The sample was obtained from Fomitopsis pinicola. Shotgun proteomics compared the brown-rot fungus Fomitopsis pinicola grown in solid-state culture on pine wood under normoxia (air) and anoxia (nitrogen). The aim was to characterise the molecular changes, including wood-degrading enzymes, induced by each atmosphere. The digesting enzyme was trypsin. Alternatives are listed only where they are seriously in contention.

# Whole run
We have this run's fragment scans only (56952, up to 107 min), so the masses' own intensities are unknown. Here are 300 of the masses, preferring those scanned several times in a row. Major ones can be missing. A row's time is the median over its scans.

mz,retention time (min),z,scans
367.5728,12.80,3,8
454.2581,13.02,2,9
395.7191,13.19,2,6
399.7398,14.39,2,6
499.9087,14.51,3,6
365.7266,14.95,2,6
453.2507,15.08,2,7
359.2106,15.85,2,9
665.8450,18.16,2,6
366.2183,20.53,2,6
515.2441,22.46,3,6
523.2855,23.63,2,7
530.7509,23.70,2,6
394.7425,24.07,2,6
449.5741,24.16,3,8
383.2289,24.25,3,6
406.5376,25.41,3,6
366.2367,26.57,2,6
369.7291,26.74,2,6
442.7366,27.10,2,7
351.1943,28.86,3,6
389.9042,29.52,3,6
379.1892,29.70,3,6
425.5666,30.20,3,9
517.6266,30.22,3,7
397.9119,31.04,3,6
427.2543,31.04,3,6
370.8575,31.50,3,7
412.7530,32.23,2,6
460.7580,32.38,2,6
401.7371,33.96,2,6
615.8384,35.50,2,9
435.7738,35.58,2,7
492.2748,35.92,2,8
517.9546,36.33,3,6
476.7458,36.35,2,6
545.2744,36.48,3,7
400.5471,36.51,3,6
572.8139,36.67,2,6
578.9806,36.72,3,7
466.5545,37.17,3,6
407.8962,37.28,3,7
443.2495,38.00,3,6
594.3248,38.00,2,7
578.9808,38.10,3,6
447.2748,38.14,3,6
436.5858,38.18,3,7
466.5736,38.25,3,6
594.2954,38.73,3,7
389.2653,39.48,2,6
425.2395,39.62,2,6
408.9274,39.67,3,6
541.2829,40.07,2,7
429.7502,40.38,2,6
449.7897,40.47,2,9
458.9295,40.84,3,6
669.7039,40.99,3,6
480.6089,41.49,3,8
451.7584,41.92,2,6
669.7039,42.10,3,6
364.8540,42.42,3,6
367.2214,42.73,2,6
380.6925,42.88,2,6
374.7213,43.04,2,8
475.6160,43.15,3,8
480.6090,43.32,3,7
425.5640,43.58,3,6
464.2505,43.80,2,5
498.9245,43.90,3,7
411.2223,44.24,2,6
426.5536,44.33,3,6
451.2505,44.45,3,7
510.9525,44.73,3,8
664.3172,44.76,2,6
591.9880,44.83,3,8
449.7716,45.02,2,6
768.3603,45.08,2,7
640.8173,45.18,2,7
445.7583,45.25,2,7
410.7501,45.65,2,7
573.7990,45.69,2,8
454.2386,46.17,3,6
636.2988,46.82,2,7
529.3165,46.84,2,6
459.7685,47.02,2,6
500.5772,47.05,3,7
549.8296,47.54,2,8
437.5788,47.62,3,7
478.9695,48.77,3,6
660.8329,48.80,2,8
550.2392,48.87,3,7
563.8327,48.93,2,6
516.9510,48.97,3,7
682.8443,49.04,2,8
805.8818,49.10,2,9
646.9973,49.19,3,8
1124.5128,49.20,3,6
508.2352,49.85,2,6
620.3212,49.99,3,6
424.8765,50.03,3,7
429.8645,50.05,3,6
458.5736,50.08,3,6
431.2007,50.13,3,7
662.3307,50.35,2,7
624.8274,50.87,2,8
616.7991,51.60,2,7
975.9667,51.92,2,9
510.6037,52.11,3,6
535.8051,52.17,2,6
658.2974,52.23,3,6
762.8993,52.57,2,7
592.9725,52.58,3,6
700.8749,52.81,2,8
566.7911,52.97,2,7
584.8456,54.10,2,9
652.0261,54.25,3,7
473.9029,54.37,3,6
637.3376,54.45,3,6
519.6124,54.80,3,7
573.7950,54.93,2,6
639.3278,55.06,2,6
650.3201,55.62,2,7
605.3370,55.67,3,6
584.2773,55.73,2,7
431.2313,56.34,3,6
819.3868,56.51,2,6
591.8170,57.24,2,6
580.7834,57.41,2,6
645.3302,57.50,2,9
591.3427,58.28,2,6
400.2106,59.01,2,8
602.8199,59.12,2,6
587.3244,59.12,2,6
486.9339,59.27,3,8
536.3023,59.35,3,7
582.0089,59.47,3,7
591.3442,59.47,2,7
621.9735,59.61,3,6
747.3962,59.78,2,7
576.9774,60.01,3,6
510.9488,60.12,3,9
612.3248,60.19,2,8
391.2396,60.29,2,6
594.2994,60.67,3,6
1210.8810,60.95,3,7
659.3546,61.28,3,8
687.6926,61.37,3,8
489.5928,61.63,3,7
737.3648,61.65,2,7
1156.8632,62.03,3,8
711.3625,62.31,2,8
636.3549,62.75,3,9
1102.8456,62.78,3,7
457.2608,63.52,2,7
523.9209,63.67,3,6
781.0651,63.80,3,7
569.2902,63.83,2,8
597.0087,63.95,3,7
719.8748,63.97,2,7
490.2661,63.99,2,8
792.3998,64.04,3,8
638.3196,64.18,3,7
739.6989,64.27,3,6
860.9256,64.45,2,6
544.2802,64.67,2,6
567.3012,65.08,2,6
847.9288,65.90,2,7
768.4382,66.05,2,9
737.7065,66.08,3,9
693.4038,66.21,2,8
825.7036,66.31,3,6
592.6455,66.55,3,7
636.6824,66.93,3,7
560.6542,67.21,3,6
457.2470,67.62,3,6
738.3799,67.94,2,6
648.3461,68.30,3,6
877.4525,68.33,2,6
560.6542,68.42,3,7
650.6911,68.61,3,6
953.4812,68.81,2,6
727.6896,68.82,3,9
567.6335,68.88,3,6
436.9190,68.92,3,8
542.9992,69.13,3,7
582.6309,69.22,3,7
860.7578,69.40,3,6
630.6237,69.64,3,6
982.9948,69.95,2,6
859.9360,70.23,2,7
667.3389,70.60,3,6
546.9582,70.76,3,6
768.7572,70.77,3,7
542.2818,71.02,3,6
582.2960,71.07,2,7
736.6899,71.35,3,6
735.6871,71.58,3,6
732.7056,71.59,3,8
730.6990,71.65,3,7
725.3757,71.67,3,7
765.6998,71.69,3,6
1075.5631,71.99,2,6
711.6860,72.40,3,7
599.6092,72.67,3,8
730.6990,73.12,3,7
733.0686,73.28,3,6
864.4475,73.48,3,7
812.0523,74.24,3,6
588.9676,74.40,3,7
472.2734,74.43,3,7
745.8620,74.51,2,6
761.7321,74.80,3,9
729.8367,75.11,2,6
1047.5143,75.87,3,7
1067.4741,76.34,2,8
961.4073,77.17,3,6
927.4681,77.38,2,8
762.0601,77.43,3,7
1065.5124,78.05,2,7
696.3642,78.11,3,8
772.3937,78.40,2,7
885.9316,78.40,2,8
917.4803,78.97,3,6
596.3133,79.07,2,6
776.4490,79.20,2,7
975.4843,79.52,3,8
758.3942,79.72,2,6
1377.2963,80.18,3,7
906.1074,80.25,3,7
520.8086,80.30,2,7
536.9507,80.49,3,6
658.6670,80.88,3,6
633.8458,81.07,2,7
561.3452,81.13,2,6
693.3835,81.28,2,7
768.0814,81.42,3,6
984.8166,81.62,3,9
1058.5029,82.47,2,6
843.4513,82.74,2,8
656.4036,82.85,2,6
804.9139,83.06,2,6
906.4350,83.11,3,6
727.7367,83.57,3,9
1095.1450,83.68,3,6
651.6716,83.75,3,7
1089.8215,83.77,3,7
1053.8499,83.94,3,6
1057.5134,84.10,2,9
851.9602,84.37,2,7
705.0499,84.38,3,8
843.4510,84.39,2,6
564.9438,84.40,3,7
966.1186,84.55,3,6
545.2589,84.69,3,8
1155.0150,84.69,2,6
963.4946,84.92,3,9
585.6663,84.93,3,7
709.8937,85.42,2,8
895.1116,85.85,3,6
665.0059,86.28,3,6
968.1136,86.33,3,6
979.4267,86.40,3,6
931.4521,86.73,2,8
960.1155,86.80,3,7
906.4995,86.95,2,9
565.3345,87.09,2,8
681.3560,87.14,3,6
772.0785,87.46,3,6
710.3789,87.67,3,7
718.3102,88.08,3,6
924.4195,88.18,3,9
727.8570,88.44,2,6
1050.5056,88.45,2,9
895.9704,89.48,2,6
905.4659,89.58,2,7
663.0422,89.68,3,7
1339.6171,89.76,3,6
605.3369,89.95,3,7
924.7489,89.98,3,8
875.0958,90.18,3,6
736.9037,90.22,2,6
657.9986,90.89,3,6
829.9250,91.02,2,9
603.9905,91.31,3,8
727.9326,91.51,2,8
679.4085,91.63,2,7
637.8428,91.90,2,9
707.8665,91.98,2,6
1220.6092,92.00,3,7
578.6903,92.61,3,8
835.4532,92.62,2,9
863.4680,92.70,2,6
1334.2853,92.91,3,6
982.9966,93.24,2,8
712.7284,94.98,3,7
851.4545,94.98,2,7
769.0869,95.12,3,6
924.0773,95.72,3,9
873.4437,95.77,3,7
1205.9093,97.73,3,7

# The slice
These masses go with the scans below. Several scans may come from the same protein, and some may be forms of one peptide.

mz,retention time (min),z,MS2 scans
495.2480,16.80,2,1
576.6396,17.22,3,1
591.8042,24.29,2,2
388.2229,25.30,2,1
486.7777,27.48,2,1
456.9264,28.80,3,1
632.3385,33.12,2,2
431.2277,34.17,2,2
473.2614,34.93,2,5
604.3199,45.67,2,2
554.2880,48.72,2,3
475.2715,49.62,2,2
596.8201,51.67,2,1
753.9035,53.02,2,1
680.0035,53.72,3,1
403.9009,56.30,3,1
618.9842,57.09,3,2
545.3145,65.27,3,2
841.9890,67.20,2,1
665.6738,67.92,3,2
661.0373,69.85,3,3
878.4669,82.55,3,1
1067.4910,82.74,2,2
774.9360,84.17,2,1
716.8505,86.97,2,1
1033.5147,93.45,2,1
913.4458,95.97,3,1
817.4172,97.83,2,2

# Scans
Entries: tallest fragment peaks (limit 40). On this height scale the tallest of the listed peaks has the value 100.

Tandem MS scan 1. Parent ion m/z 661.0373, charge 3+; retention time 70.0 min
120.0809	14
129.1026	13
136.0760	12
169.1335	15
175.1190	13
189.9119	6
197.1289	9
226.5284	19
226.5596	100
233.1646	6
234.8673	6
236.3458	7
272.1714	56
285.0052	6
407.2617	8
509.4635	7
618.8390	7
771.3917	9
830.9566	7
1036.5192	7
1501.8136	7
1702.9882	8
Rank 1: not identified

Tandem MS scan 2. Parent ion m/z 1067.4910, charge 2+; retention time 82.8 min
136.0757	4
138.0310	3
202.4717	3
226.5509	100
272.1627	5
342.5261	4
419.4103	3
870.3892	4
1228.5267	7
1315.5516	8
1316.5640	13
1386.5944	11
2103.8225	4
Rank 1: SALYAELASGAETGWDYSSR
Confidence in the match: 90%
Fragment annotation: 1316.5640 y_12 isotope, 1386.5944 y_13, 1315.5516 y_12, 1228.5267 y_11, 272.1627 b_3, 136.0757 imm Y, 870.3892 y_7

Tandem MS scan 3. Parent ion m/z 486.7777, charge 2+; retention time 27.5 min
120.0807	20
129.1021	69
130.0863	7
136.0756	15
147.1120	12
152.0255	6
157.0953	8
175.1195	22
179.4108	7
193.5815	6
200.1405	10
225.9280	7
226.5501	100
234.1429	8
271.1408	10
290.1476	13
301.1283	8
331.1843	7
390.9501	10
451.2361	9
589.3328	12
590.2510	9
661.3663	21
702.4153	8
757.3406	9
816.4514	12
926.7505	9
Rank 1: GVNLGQGISK
Confidence in the match: 99%
Fragment annotation: 129.1021 a_2, 816.4514 y_8, 147.1120 y_1, 589.3328 y_6, 271.1408 b_3, 702.4153 y_7, 157.0953 b_2, 234.1429 y_2, 130.0863 y_1-NH3

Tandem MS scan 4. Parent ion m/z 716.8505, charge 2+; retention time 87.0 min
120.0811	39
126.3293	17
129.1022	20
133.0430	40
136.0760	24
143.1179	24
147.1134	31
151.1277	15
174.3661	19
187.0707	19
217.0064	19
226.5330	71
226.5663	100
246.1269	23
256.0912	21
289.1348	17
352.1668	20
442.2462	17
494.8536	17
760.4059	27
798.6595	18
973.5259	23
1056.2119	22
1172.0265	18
Rank 1: DAC(+57.02)INVGFFYVK
Confidence in the match: 90%
Fragment annotation: 133.0430 imm C(cam), 120.0811 imm F, 147.1134 y_1, 760.4059 y_6, 136.0760 imm Y, 973.5259 y_8, 129.1022 y_1-H2O, 352.1668 internal-GFF, 187.0707 b_2

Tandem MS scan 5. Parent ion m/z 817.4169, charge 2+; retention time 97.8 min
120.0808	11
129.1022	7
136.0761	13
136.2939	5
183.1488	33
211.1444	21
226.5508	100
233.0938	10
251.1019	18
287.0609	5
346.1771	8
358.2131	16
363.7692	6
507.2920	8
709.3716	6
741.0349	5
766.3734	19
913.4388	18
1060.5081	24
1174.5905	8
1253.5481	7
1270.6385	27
Rank 1: YSIPLFFGSDFNVK
Confidence in the match: 90%
Fragment annotation: 183.1488 internal-IP-CO, 1270.6385 y_11, 1060.5081 y_9, 211.1444 internal-IP, 766.3734 y_7, 913.4388 y_8, 251.1019 b_2, 358.2131 internal-PLF, 136.0761 imm Y, 120.0808 imm F, 233.0938 b_2-H2O, 346.1771 b_3-H2O, 507.2920 y_4, 129.1022 y_1-H2O

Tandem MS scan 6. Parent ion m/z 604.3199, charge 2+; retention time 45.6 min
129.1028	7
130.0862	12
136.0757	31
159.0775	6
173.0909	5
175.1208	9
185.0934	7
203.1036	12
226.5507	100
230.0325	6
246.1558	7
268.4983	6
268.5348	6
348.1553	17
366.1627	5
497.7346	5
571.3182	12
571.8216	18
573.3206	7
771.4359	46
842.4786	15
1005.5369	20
Rank 1: TTYAPTAVLDR
Confidence in the match: 90%
Fragment annotation: 771.4359 y_7, 136.0757 imm Y, 1005.5369 y_9, 348.1553 b_3-H2O, 842.4786 y_8, 203.1036 b_2, 175.1208 y_1, 185.0934 b_2-H2O, 366.1627 b_3, 173.0909 internal-TA

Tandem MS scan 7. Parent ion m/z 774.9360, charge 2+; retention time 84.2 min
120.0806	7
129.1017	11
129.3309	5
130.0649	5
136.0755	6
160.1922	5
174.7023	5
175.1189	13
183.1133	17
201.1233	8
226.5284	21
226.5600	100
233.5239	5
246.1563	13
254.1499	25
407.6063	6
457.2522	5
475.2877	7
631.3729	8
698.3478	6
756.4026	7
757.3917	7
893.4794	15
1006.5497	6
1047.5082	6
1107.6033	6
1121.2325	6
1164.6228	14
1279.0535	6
Rank 1: VTALGTIFDGVQLSK
Confidence in the match: 99%
Fragment annotation: 254.1499 b_3-H2O, 183.1133 b_2-H2O, 893.4794 y_8, 1164.6228 y_11, 129.1017 y_1-H2O, 631.3729 y_6, 201.1233 b_2, 475.2877 y_4, 120.0806 imm F, 1006.5497 y_9, 1107.6033 y_10

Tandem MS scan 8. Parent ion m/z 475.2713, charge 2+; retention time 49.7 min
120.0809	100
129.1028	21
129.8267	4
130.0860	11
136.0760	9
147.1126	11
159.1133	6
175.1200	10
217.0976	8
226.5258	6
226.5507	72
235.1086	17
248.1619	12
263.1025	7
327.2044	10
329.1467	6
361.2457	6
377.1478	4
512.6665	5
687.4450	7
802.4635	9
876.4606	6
Rank 1: FDNVLLTK
Confidence in the match: 99%
Fragment annotation: 120.0809 imm F, 129.1028 y_1-H2O, 235.1086 a_2, 248.1619 y_2, 147.1126 y_1, 130.0860 y_1-NH3, 327.2044 internal-NVL, 802.4635 y_7, 263.1025 b_2, 687.4450 y_6, 329.1467 internal-DNV, 361.2457 y_3, 377.1478 b_3

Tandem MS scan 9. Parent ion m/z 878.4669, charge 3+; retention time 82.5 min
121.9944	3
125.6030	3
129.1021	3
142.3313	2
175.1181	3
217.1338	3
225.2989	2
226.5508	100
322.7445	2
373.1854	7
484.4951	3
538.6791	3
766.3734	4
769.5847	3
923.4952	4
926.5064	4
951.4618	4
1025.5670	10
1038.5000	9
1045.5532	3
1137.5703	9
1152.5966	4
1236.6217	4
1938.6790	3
Rank 1: IIHLTFSNVPFQVVSGQQSTFQR
Confidence in the match: 90%
Fragment annotation: 1025.5670 b_9, 1038.5000 y_9, 1137.5703 y_10, 373.1854 internal-PFQ, 951.4618 y_8, 926.5064 b_8, 1236.6217 y_11, 766.3734 y_6, 175.1181 y_1

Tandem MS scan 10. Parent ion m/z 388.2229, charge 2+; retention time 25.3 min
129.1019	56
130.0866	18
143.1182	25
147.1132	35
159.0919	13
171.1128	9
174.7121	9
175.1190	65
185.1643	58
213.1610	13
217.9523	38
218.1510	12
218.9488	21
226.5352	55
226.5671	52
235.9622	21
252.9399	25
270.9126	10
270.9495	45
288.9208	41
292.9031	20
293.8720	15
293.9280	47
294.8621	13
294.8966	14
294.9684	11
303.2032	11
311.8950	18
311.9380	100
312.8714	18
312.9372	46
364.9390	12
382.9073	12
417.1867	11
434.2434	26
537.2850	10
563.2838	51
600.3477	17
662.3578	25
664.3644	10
Rank 1: LVEMGVK
Confidence in the match: 99%
Fragment annotation: 185.1643 a_2, 129.1019 y_1-H2O, 563.2838 y_5, 147.1132 y_1, 434.2434 y_4, 662.3578 y_6, 130.0866 y_1-NH3, 213.1610 b_2, 303.2032 y_3

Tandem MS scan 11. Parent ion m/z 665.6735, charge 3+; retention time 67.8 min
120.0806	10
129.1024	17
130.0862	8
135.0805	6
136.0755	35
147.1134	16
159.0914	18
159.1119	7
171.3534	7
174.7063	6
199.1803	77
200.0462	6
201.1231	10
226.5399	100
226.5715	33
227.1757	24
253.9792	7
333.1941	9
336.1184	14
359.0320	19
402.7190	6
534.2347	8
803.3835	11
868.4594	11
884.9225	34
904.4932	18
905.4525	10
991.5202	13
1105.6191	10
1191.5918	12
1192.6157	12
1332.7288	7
Rank 1: LLYGDLEGTKTDIDGAWK
Confidence in the match: 90%
Fragment annotation: 199.1803 a_2, 136.0755 imm Y, 884.9225 y_16^2+, 227.1757 b_2, 159.0914 imm W, 129.1024 y_1-H2O, 147.1134 y_1, 336.1184 internal-YGD, 1191.5918 y_11, 803.3835 y_15^2+, 905.4525 y_8, 333.1941 y_2, 130.0862 y_1-NH3

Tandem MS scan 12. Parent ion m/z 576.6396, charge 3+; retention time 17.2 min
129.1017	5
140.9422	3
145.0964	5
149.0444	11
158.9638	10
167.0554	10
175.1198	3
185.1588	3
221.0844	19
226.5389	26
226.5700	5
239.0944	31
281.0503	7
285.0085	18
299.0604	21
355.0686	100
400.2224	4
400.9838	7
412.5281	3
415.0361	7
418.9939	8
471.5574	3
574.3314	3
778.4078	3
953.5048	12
Rank 1: ATGGTGTKTPGPGAQSALR
Confidence in the match: 90%
Fragment annotation: 953.5048 y_10, 145.0964 a_2, 400.2224 y_8^2+, 175.1198 y_1, 778.4078 y_17^2+, 574.3314 y_5

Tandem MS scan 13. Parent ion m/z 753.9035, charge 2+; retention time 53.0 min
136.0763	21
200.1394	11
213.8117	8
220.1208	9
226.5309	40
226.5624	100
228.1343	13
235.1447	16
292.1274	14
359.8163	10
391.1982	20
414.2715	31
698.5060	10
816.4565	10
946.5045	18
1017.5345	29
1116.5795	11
Rank 1: VYQVAMATASAPGLK
Confidence in the match: 90%
Fragment annotation: 414.2715 y_4, 1017.5345 y_11, 136.0763 imm Y, 391.1982 b_3, 946.5045 y_10, 235.1447 a_2

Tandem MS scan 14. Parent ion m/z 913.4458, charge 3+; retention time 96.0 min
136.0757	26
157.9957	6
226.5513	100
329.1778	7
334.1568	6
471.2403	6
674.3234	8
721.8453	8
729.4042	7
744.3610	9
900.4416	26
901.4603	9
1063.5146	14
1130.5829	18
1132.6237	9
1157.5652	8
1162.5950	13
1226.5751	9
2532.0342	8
Rank 1: ILDELTGVDNSVNAAYYGVAAEYYK
Confidence in the match: 90%
Fragment annotation: 136.0757 imm Y, 900.4416 y_8, 1063.5146 y_9, 1226.5751 y_10, 744.3610 y_6, 1157.5652 b_11, 471.2403 b_4

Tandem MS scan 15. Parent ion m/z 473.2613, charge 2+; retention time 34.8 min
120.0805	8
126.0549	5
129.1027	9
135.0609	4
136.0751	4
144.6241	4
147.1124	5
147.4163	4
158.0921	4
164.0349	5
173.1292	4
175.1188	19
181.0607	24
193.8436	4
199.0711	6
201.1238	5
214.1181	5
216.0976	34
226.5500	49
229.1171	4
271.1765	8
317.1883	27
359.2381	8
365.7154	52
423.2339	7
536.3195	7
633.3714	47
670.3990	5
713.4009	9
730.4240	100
Rank 1: SQPPLFTR
Confidence in the match: 99%
Fragment annotation: 730.4240 y_6, 365.7154 y_6^2+, 633.3714 y_5, 216.0976 b_2, 317.1883 y_5^2+, 175.1188 y_1, 713.4009 y_6-NH3, 120.0805 imm F, 423.2339 y_3, 536.3195 y_4, 199.0711 b_2-NH3, 158.0921 y_1-NH3

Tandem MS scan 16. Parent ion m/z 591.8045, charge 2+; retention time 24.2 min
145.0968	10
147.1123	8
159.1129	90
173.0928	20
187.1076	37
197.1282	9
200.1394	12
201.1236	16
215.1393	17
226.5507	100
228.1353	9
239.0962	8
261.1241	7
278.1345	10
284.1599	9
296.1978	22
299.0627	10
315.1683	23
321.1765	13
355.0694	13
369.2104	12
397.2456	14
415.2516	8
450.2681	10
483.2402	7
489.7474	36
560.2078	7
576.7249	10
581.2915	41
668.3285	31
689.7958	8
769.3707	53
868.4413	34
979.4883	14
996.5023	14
Rank 1: SVQVTSPYSSK
Confidence in the match: 99%
Fragment annotation: 159.1129 a_2, 769.3707 y_7, 581.2915 y_5, 187.1076 b_2, 489.7474 y_9-H2O^2+, 868.4413 y_8, 668.3285 y_6, 315.1683 b_3, 201.1236 internal-VT, 996.5023 y_9, 321.1765 y_3, 200.1394 internal-VQ-CO, 228.1353 internal-VQ, 147.1123 y_1, 261.1241 internal-PY

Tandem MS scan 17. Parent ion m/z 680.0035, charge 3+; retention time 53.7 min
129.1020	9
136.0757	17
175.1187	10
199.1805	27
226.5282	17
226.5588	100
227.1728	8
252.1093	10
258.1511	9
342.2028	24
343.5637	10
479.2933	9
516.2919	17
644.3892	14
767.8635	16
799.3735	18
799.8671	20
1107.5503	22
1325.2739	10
Rank 1: LIDVPSM(+15.99)GYSAEDKPFPR
Confidence in the match: 90%
Fragment annotation: 199.1805 a_2, 342.2028 b_3, 799.3735 y_14^2+, 516.2919 y_4, 136.0757 imm Y, 644.3892 y_5, 175.1187 y_1, 227.1728 b_2

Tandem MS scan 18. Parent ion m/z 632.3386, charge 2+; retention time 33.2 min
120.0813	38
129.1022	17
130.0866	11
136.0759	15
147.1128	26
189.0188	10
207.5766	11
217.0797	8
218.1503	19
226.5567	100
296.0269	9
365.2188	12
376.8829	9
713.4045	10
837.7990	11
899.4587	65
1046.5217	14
Rank 1: RSQEVLADFAK
Confidence in the match: 90%
Fragment annotation: 899.4587 b_8, 120.0813 imm F, 147.1128 y_1, 218.1503 y_2, 129.1022 y_1-H2O, 1046.5217 b_9, 365.2188 y_3, 130.0866 y_1-NH3

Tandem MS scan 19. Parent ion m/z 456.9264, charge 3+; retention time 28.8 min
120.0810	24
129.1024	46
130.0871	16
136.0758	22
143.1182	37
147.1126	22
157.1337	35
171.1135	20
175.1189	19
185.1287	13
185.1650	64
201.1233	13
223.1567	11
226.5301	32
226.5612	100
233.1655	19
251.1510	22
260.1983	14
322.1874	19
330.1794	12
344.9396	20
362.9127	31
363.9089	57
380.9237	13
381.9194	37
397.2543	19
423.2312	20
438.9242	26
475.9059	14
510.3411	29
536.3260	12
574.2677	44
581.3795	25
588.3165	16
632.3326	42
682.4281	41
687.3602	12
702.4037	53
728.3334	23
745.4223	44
Rank 1: C(+57.02)KEVGITALHIK
Confidence in the match: 99%
Fragment annotation: 129.1024 y_1-H2O, 574.2677 b_5, 682.4281 y_6, 510.3411 y_4, 581.3795 y_5, 147.1126 y_1, 397.2543 y_3, 130.0871 y_1-NH3, 260.1983 y_2, 687.3602 b_6

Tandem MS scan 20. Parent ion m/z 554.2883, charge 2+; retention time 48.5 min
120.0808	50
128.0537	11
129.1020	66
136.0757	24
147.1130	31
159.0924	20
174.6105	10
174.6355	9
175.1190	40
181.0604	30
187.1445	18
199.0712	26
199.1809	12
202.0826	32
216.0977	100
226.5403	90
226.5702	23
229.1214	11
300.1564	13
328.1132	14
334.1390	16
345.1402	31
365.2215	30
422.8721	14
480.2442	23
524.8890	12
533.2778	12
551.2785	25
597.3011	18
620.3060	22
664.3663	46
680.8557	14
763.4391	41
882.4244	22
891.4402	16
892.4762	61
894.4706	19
Rank 1: SQEVLADFAK
Confidence in the match: 99%
Fragment annotation: 216.0977 b_2, 129.1020 y_1-H2O, 892.4762 y_8, 120.0808 imm F, 664.3663 y_6, 763.4391 y_7, 345.1402 b_3, 147.1130 y_1, 365.2215 y_3, 199.0712 b_2-NH3, 551.2785 y_5, 480.2442 y_4, 334.1390 internal-ADF, 328.1132 b_3-NH3, 300.1564 internal-LAD

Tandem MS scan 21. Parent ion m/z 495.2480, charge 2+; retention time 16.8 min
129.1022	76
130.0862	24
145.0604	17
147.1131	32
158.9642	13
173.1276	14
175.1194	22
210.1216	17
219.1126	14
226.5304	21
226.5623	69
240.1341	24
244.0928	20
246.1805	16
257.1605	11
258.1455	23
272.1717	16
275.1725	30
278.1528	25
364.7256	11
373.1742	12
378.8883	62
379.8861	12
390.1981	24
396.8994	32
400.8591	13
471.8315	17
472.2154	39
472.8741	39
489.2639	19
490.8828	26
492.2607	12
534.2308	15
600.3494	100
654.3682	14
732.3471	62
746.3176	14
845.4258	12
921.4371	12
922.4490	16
Rank 1: GSLDQVDQK
Confidence in the match: 99%
Fragment annotation: 129.1022 y_1-H2O, 732.3471 y_6, 147.1131 y_1, 275.1725 y_2, 130.0862 y_1-NH3, 390.1981 y_3, 240.1341 b_3-H2O, 258.1455 b_3, 489.2639 y_4, 145.0604 b_2, 845.4258 y_7, 373.1742 b_4, 257.1605 y_2-H2O

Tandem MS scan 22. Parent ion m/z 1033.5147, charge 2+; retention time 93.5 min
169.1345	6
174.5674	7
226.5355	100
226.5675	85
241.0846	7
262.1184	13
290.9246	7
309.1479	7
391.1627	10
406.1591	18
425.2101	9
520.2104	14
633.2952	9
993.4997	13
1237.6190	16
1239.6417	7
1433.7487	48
Rank 1: (+42.01)-SEFNIPVPFPEKVDYSR
Confidence in the match: 90%
Fragment annotation: 1433.7487 y_12, 406.1591 b_3, 1237.6190 y_10, 520.2104 b_4, 993.4997 y_8, 391.1627 internal-EFN, 425.2101 y_3, 633.2952 b_5, 241.0846 b_2-H2O

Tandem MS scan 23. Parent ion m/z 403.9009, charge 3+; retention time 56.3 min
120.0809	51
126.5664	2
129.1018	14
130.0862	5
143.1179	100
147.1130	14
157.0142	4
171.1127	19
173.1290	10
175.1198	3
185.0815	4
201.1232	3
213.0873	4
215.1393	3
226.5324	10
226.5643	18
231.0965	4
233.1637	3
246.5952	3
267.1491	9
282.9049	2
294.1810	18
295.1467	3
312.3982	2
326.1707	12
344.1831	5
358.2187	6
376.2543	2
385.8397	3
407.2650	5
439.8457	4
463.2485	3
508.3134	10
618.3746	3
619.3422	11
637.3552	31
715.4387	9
Rank 1: FFSLPLETKK
Confidence in the match: 98%
Fragment annotation: 120.0809 imm F, 129.1018 y_1-H2O, 147.1130 y_1, 326.1707 internal-LET-H2O, 267.1491 a_2, 715.4387 y_6, 358.2187 y_6^2+, 344.1831 internal-LET, 130.0862 y_1-NH3, 295.1467 b_2, 618.3746 y_5, 376.2543 y_3

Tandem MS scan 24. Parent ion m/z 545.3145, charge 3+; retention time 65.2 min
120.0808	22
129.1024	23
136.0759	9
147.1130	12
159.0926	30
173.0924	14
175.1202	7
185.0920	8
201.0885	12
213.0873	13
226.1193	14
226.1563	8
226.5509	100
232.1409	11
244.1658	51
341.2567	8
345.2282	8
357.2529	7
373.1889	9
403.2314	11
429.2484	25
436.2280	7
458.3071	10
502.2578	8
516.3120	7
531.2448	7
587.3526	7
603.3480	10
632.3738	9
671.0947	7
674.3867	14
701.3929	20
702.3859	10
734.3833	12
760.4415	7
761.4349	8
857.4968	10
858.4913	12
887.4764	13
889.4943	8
Rank 1: SPEAHVLLLASIANAK
Confidence in the match: 90%
Fragment annotation: 129.1024 y_1-H2O, 674.3867 y_7, 734.3833 b_7, 147.1130 y_1, 403.2314 y_4, 603.3480 y_6, 185.0920 b_2, 516.3120 y_5
Another precursor seems to contribute: AEWNELLGR, 2+, precursor 544.28. Ions: 175.1202 y_1, 201.0885 b_2, 232.1409 y_2, 458.3071 y_4, 587.3526 y_5, 701.3929 y_6, 887.4764 y_7

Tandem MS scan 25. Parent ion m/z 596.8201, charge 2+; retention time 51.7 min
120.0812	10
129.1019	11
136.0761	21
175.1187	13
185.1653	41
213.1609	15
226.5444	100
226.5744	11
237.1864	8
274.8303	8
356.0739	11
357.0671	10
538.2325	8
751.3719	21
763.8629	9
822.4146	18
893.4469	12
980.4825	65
Rank 1: LVSAASIDFNR
Confidence in the match: 99%
Fragment annotation: 980.4825 y_9, 185.1653 a_2, 751.3719 y_6, 822.4146 y_7, 213.1609 b_2, 175.1187 y_1, 893.4469 y_8, 120.0812 imm F

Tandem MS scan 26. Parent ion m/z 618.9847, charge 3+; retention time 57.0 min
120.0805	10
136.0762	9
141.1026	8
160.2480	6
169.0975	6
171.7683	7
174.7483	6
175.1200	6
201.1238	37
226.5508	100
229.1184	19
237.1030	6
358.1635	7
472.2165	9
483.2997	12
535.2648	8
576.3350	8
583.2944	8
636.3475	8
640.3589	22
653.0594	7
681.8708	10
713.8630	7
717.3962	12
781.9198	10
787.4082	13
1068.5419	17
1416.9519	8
Rank 1: DLEAM(+15.99)GAADLVEPVRPR
Confidence in the match: 90%
Fragment annotation: 201.1238 a_2, 640.3589 y_12^2+, 229.1184 b_2, 483.2997 y_8^2+, 576.3350 y_10^2+, 713.8630 y_13^2+, 358.1635 b_3, 175.1200 y_1

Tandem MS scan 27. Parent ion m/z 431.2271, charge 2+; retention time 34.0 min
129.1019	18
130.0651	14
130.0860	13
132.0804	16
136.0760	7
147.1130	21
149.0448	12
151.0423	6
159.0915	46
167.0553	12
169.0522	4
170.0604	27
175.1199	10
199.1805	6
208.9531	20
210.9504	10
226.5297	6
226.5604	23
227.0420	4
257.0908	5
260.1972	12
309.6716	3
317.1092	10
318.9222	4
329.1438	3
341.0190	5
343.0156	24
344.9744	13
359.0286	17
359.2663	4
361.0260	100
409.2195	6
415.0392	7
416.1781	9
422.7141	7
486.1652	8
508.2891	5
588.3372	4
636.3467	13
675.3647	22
Rank 1: WSNDVLK
Confidence in the match: 99%
Fragment annotation: 159.0915 imm W, 675.3647 y_6, 147.1130 y_1, 129.1019 y_1-H2O, 130.0860 y_1-NH3, 260.1972 y_2, 317.1092 internal-SND, 416.1781 internal-SNDV, 486.1652 b_4-NH3, 422.7141 precursor-NH3^2+, 588.3372 y_5, 359.2663 y_3, 329.1438 internal-NDV

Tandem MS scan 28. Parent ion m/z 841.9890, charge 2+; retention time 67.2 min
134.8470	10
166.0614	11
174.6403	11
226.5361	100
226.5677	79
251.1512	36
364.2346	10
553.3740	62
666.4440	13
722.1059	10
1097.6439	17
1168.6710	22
Rank 1: ISSQVASSASVLPPVLK
Confidence in the match: 90%
Fragment annotation: 553.3740 y_5, 1168.6710 y_12, 1097.6439 y_11, 666.4440 y_6

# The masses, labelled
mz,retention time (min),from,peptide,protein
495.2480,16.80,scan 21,GSLDQVDQK,PCI domain-containing protein (S8E7H9)
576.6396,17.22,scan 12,ATGGTGTKTPGPGAQSALR,40S ribosomal protein S14 (S8EPB6)
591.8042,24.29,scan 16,SVQVTSPYSSK,Trehalase (S8E6J1)
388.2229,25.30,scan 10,LVEMGVK,PCI domain-containing protein (S8E7H9)
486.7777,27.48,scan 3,GVNLGQGISK,Uncharacterized protein (S8DZN0)
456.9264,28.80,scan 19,C(+57.02)KEVGITALHIK,40S ribosomal protein S14 (S8EPB6)
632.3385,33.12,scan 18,RSQEVLADFAK,Trehalase (S8E6J1)
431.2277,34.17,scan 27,WSNDVLK,Fe2OG dioxygenase domain-containing protein (S8DS29)
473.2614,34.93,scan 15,SQPPLFTR,Trehalase (S8E6J1)
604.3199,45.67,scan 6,TTYAPTAVLDR,Methyltransferase domain-containing protein (S8FBW1)
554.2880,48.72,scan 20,SQEVLADFAK,Trehalase (S8E6J1)
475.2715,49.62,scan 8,FDNVLLTK,Uncharacterized protein (S8DZN0)
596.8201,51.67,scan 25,LVSAASIDFNR,Uncharacterized protein (S8DZN0)
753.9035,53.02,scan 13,VYQVAMATASAPGLK,AMP-dependent synthetase/ligase domain-containing protein (S8G738)
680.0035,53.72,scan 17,LIDVPSM(+15.99)GYSAEDKPFPR,AMP-dependent synthetase/ligase domain-containing protein (S8G738)
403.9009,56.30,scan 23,FFSLPLETKK,Fe2OG dioxygenase domain-containing protein (S8DS29)
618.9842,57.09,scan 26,DLEAM(+15.99)GAADLVEPVRPR,AMP-dependent synthetase/ligase domain-containing protein (S8G738)
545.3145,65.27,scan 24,SPEAHVLLLASIANAK,PCI domain-containing protein (S8E7H9)
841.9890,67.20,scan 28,ISSQVASSASVLPPVLK,Endonuclease (S8EQW9)
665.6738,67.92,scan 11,LLYGDLEGTKTDIDGAWK,PCI domain-containing protein (S8E7H9)
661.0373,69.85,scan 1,not assigned,-
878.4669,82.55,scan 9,IIHLTFSNVPFQVVSGQQSTFQR,Uncharacterized protein (S8DZN0)
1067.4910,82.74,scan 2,SALYAELASGAETGWDYSSR,Trehalase (S8E6J1)
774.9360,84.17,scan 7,VTALGTIFDGVQLSK,Uncharacterized protein (S8DZN0)
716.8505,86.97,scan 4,DAC(+57.02)INVGFFYVK,Fe2OG dioxygenase domain-containing protein (S8DS29)
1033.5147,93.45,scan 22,(+42.01)-SEFNIPVPFPEKVDYSR,AMP-dependent synthetase/ligase domain-containing protein (S8G738)
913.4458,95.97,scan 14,ILDELTGVDNSVNAAYYGVAAEYYK,PCI domain-containing protein (S8E7H9)
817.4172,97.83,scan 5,YSIPLFFGSDFNVK,Fe2OG dioxygenase domain-containing protein (S8DS29)

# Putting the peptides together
- Scans 2, 15, 16, 18 and 20: 5 peptides of Trehalase (FOMPIDRAFT_121769, S8E6J1, Fomitopsis schrenkii). These scans cover residues 99-109, 266-273, 307-317 and 357-376 of its 756 residues.
- Scans 3, 7, 8, 9 and 25: 5 peptides of Uncharacterized protein (FOMPIDRAFT_1051909, S8DZN0, Fomitopsis schrenkii). These scans cover residues 290-299, 1212-1234, 1617-1627, 1728-1742 and 2245-2252 of its 2428 residues.
- Scans 4, 5, 23 and 27: 4 peptides of Fe2OG dioxygenase domain-containing protein (FOMPIDRAFT_1170056, S8DS29, Fomitopsis schrenkii). These scans cover residues 46-57, 76-85, 264-270 and 285-298 of its 334 residues.
- Scans 10, 11, 14, 21 and 24: 5 peptides of PCI domain-containing protein (FOMPIDRAFT_1147641, S8E7H9, Fomitopsis schrenkii). These scans cover residues 88-94, 121-179 and 338-346 of its 391 residues.
- Scans 12 and 19: 2 peptides of 40S ribosomal protein S14 (FOMPIDRAFT_1021662, S8EPB6, Fomitopsis schrenkii). These scans cover residues 85-96 and 99-117 of its 151 residues.
- Scans 13, 17, 22 and 26: 4 peptides of AMP-dependent synthetase/ligase domain-containing protein (FOMPIDRAFT_1021105, S8G738, Fomitopsis schrenkii). These scans cover residues 2-18, 225-241, 344-358 and 464-481 of its 682 residues.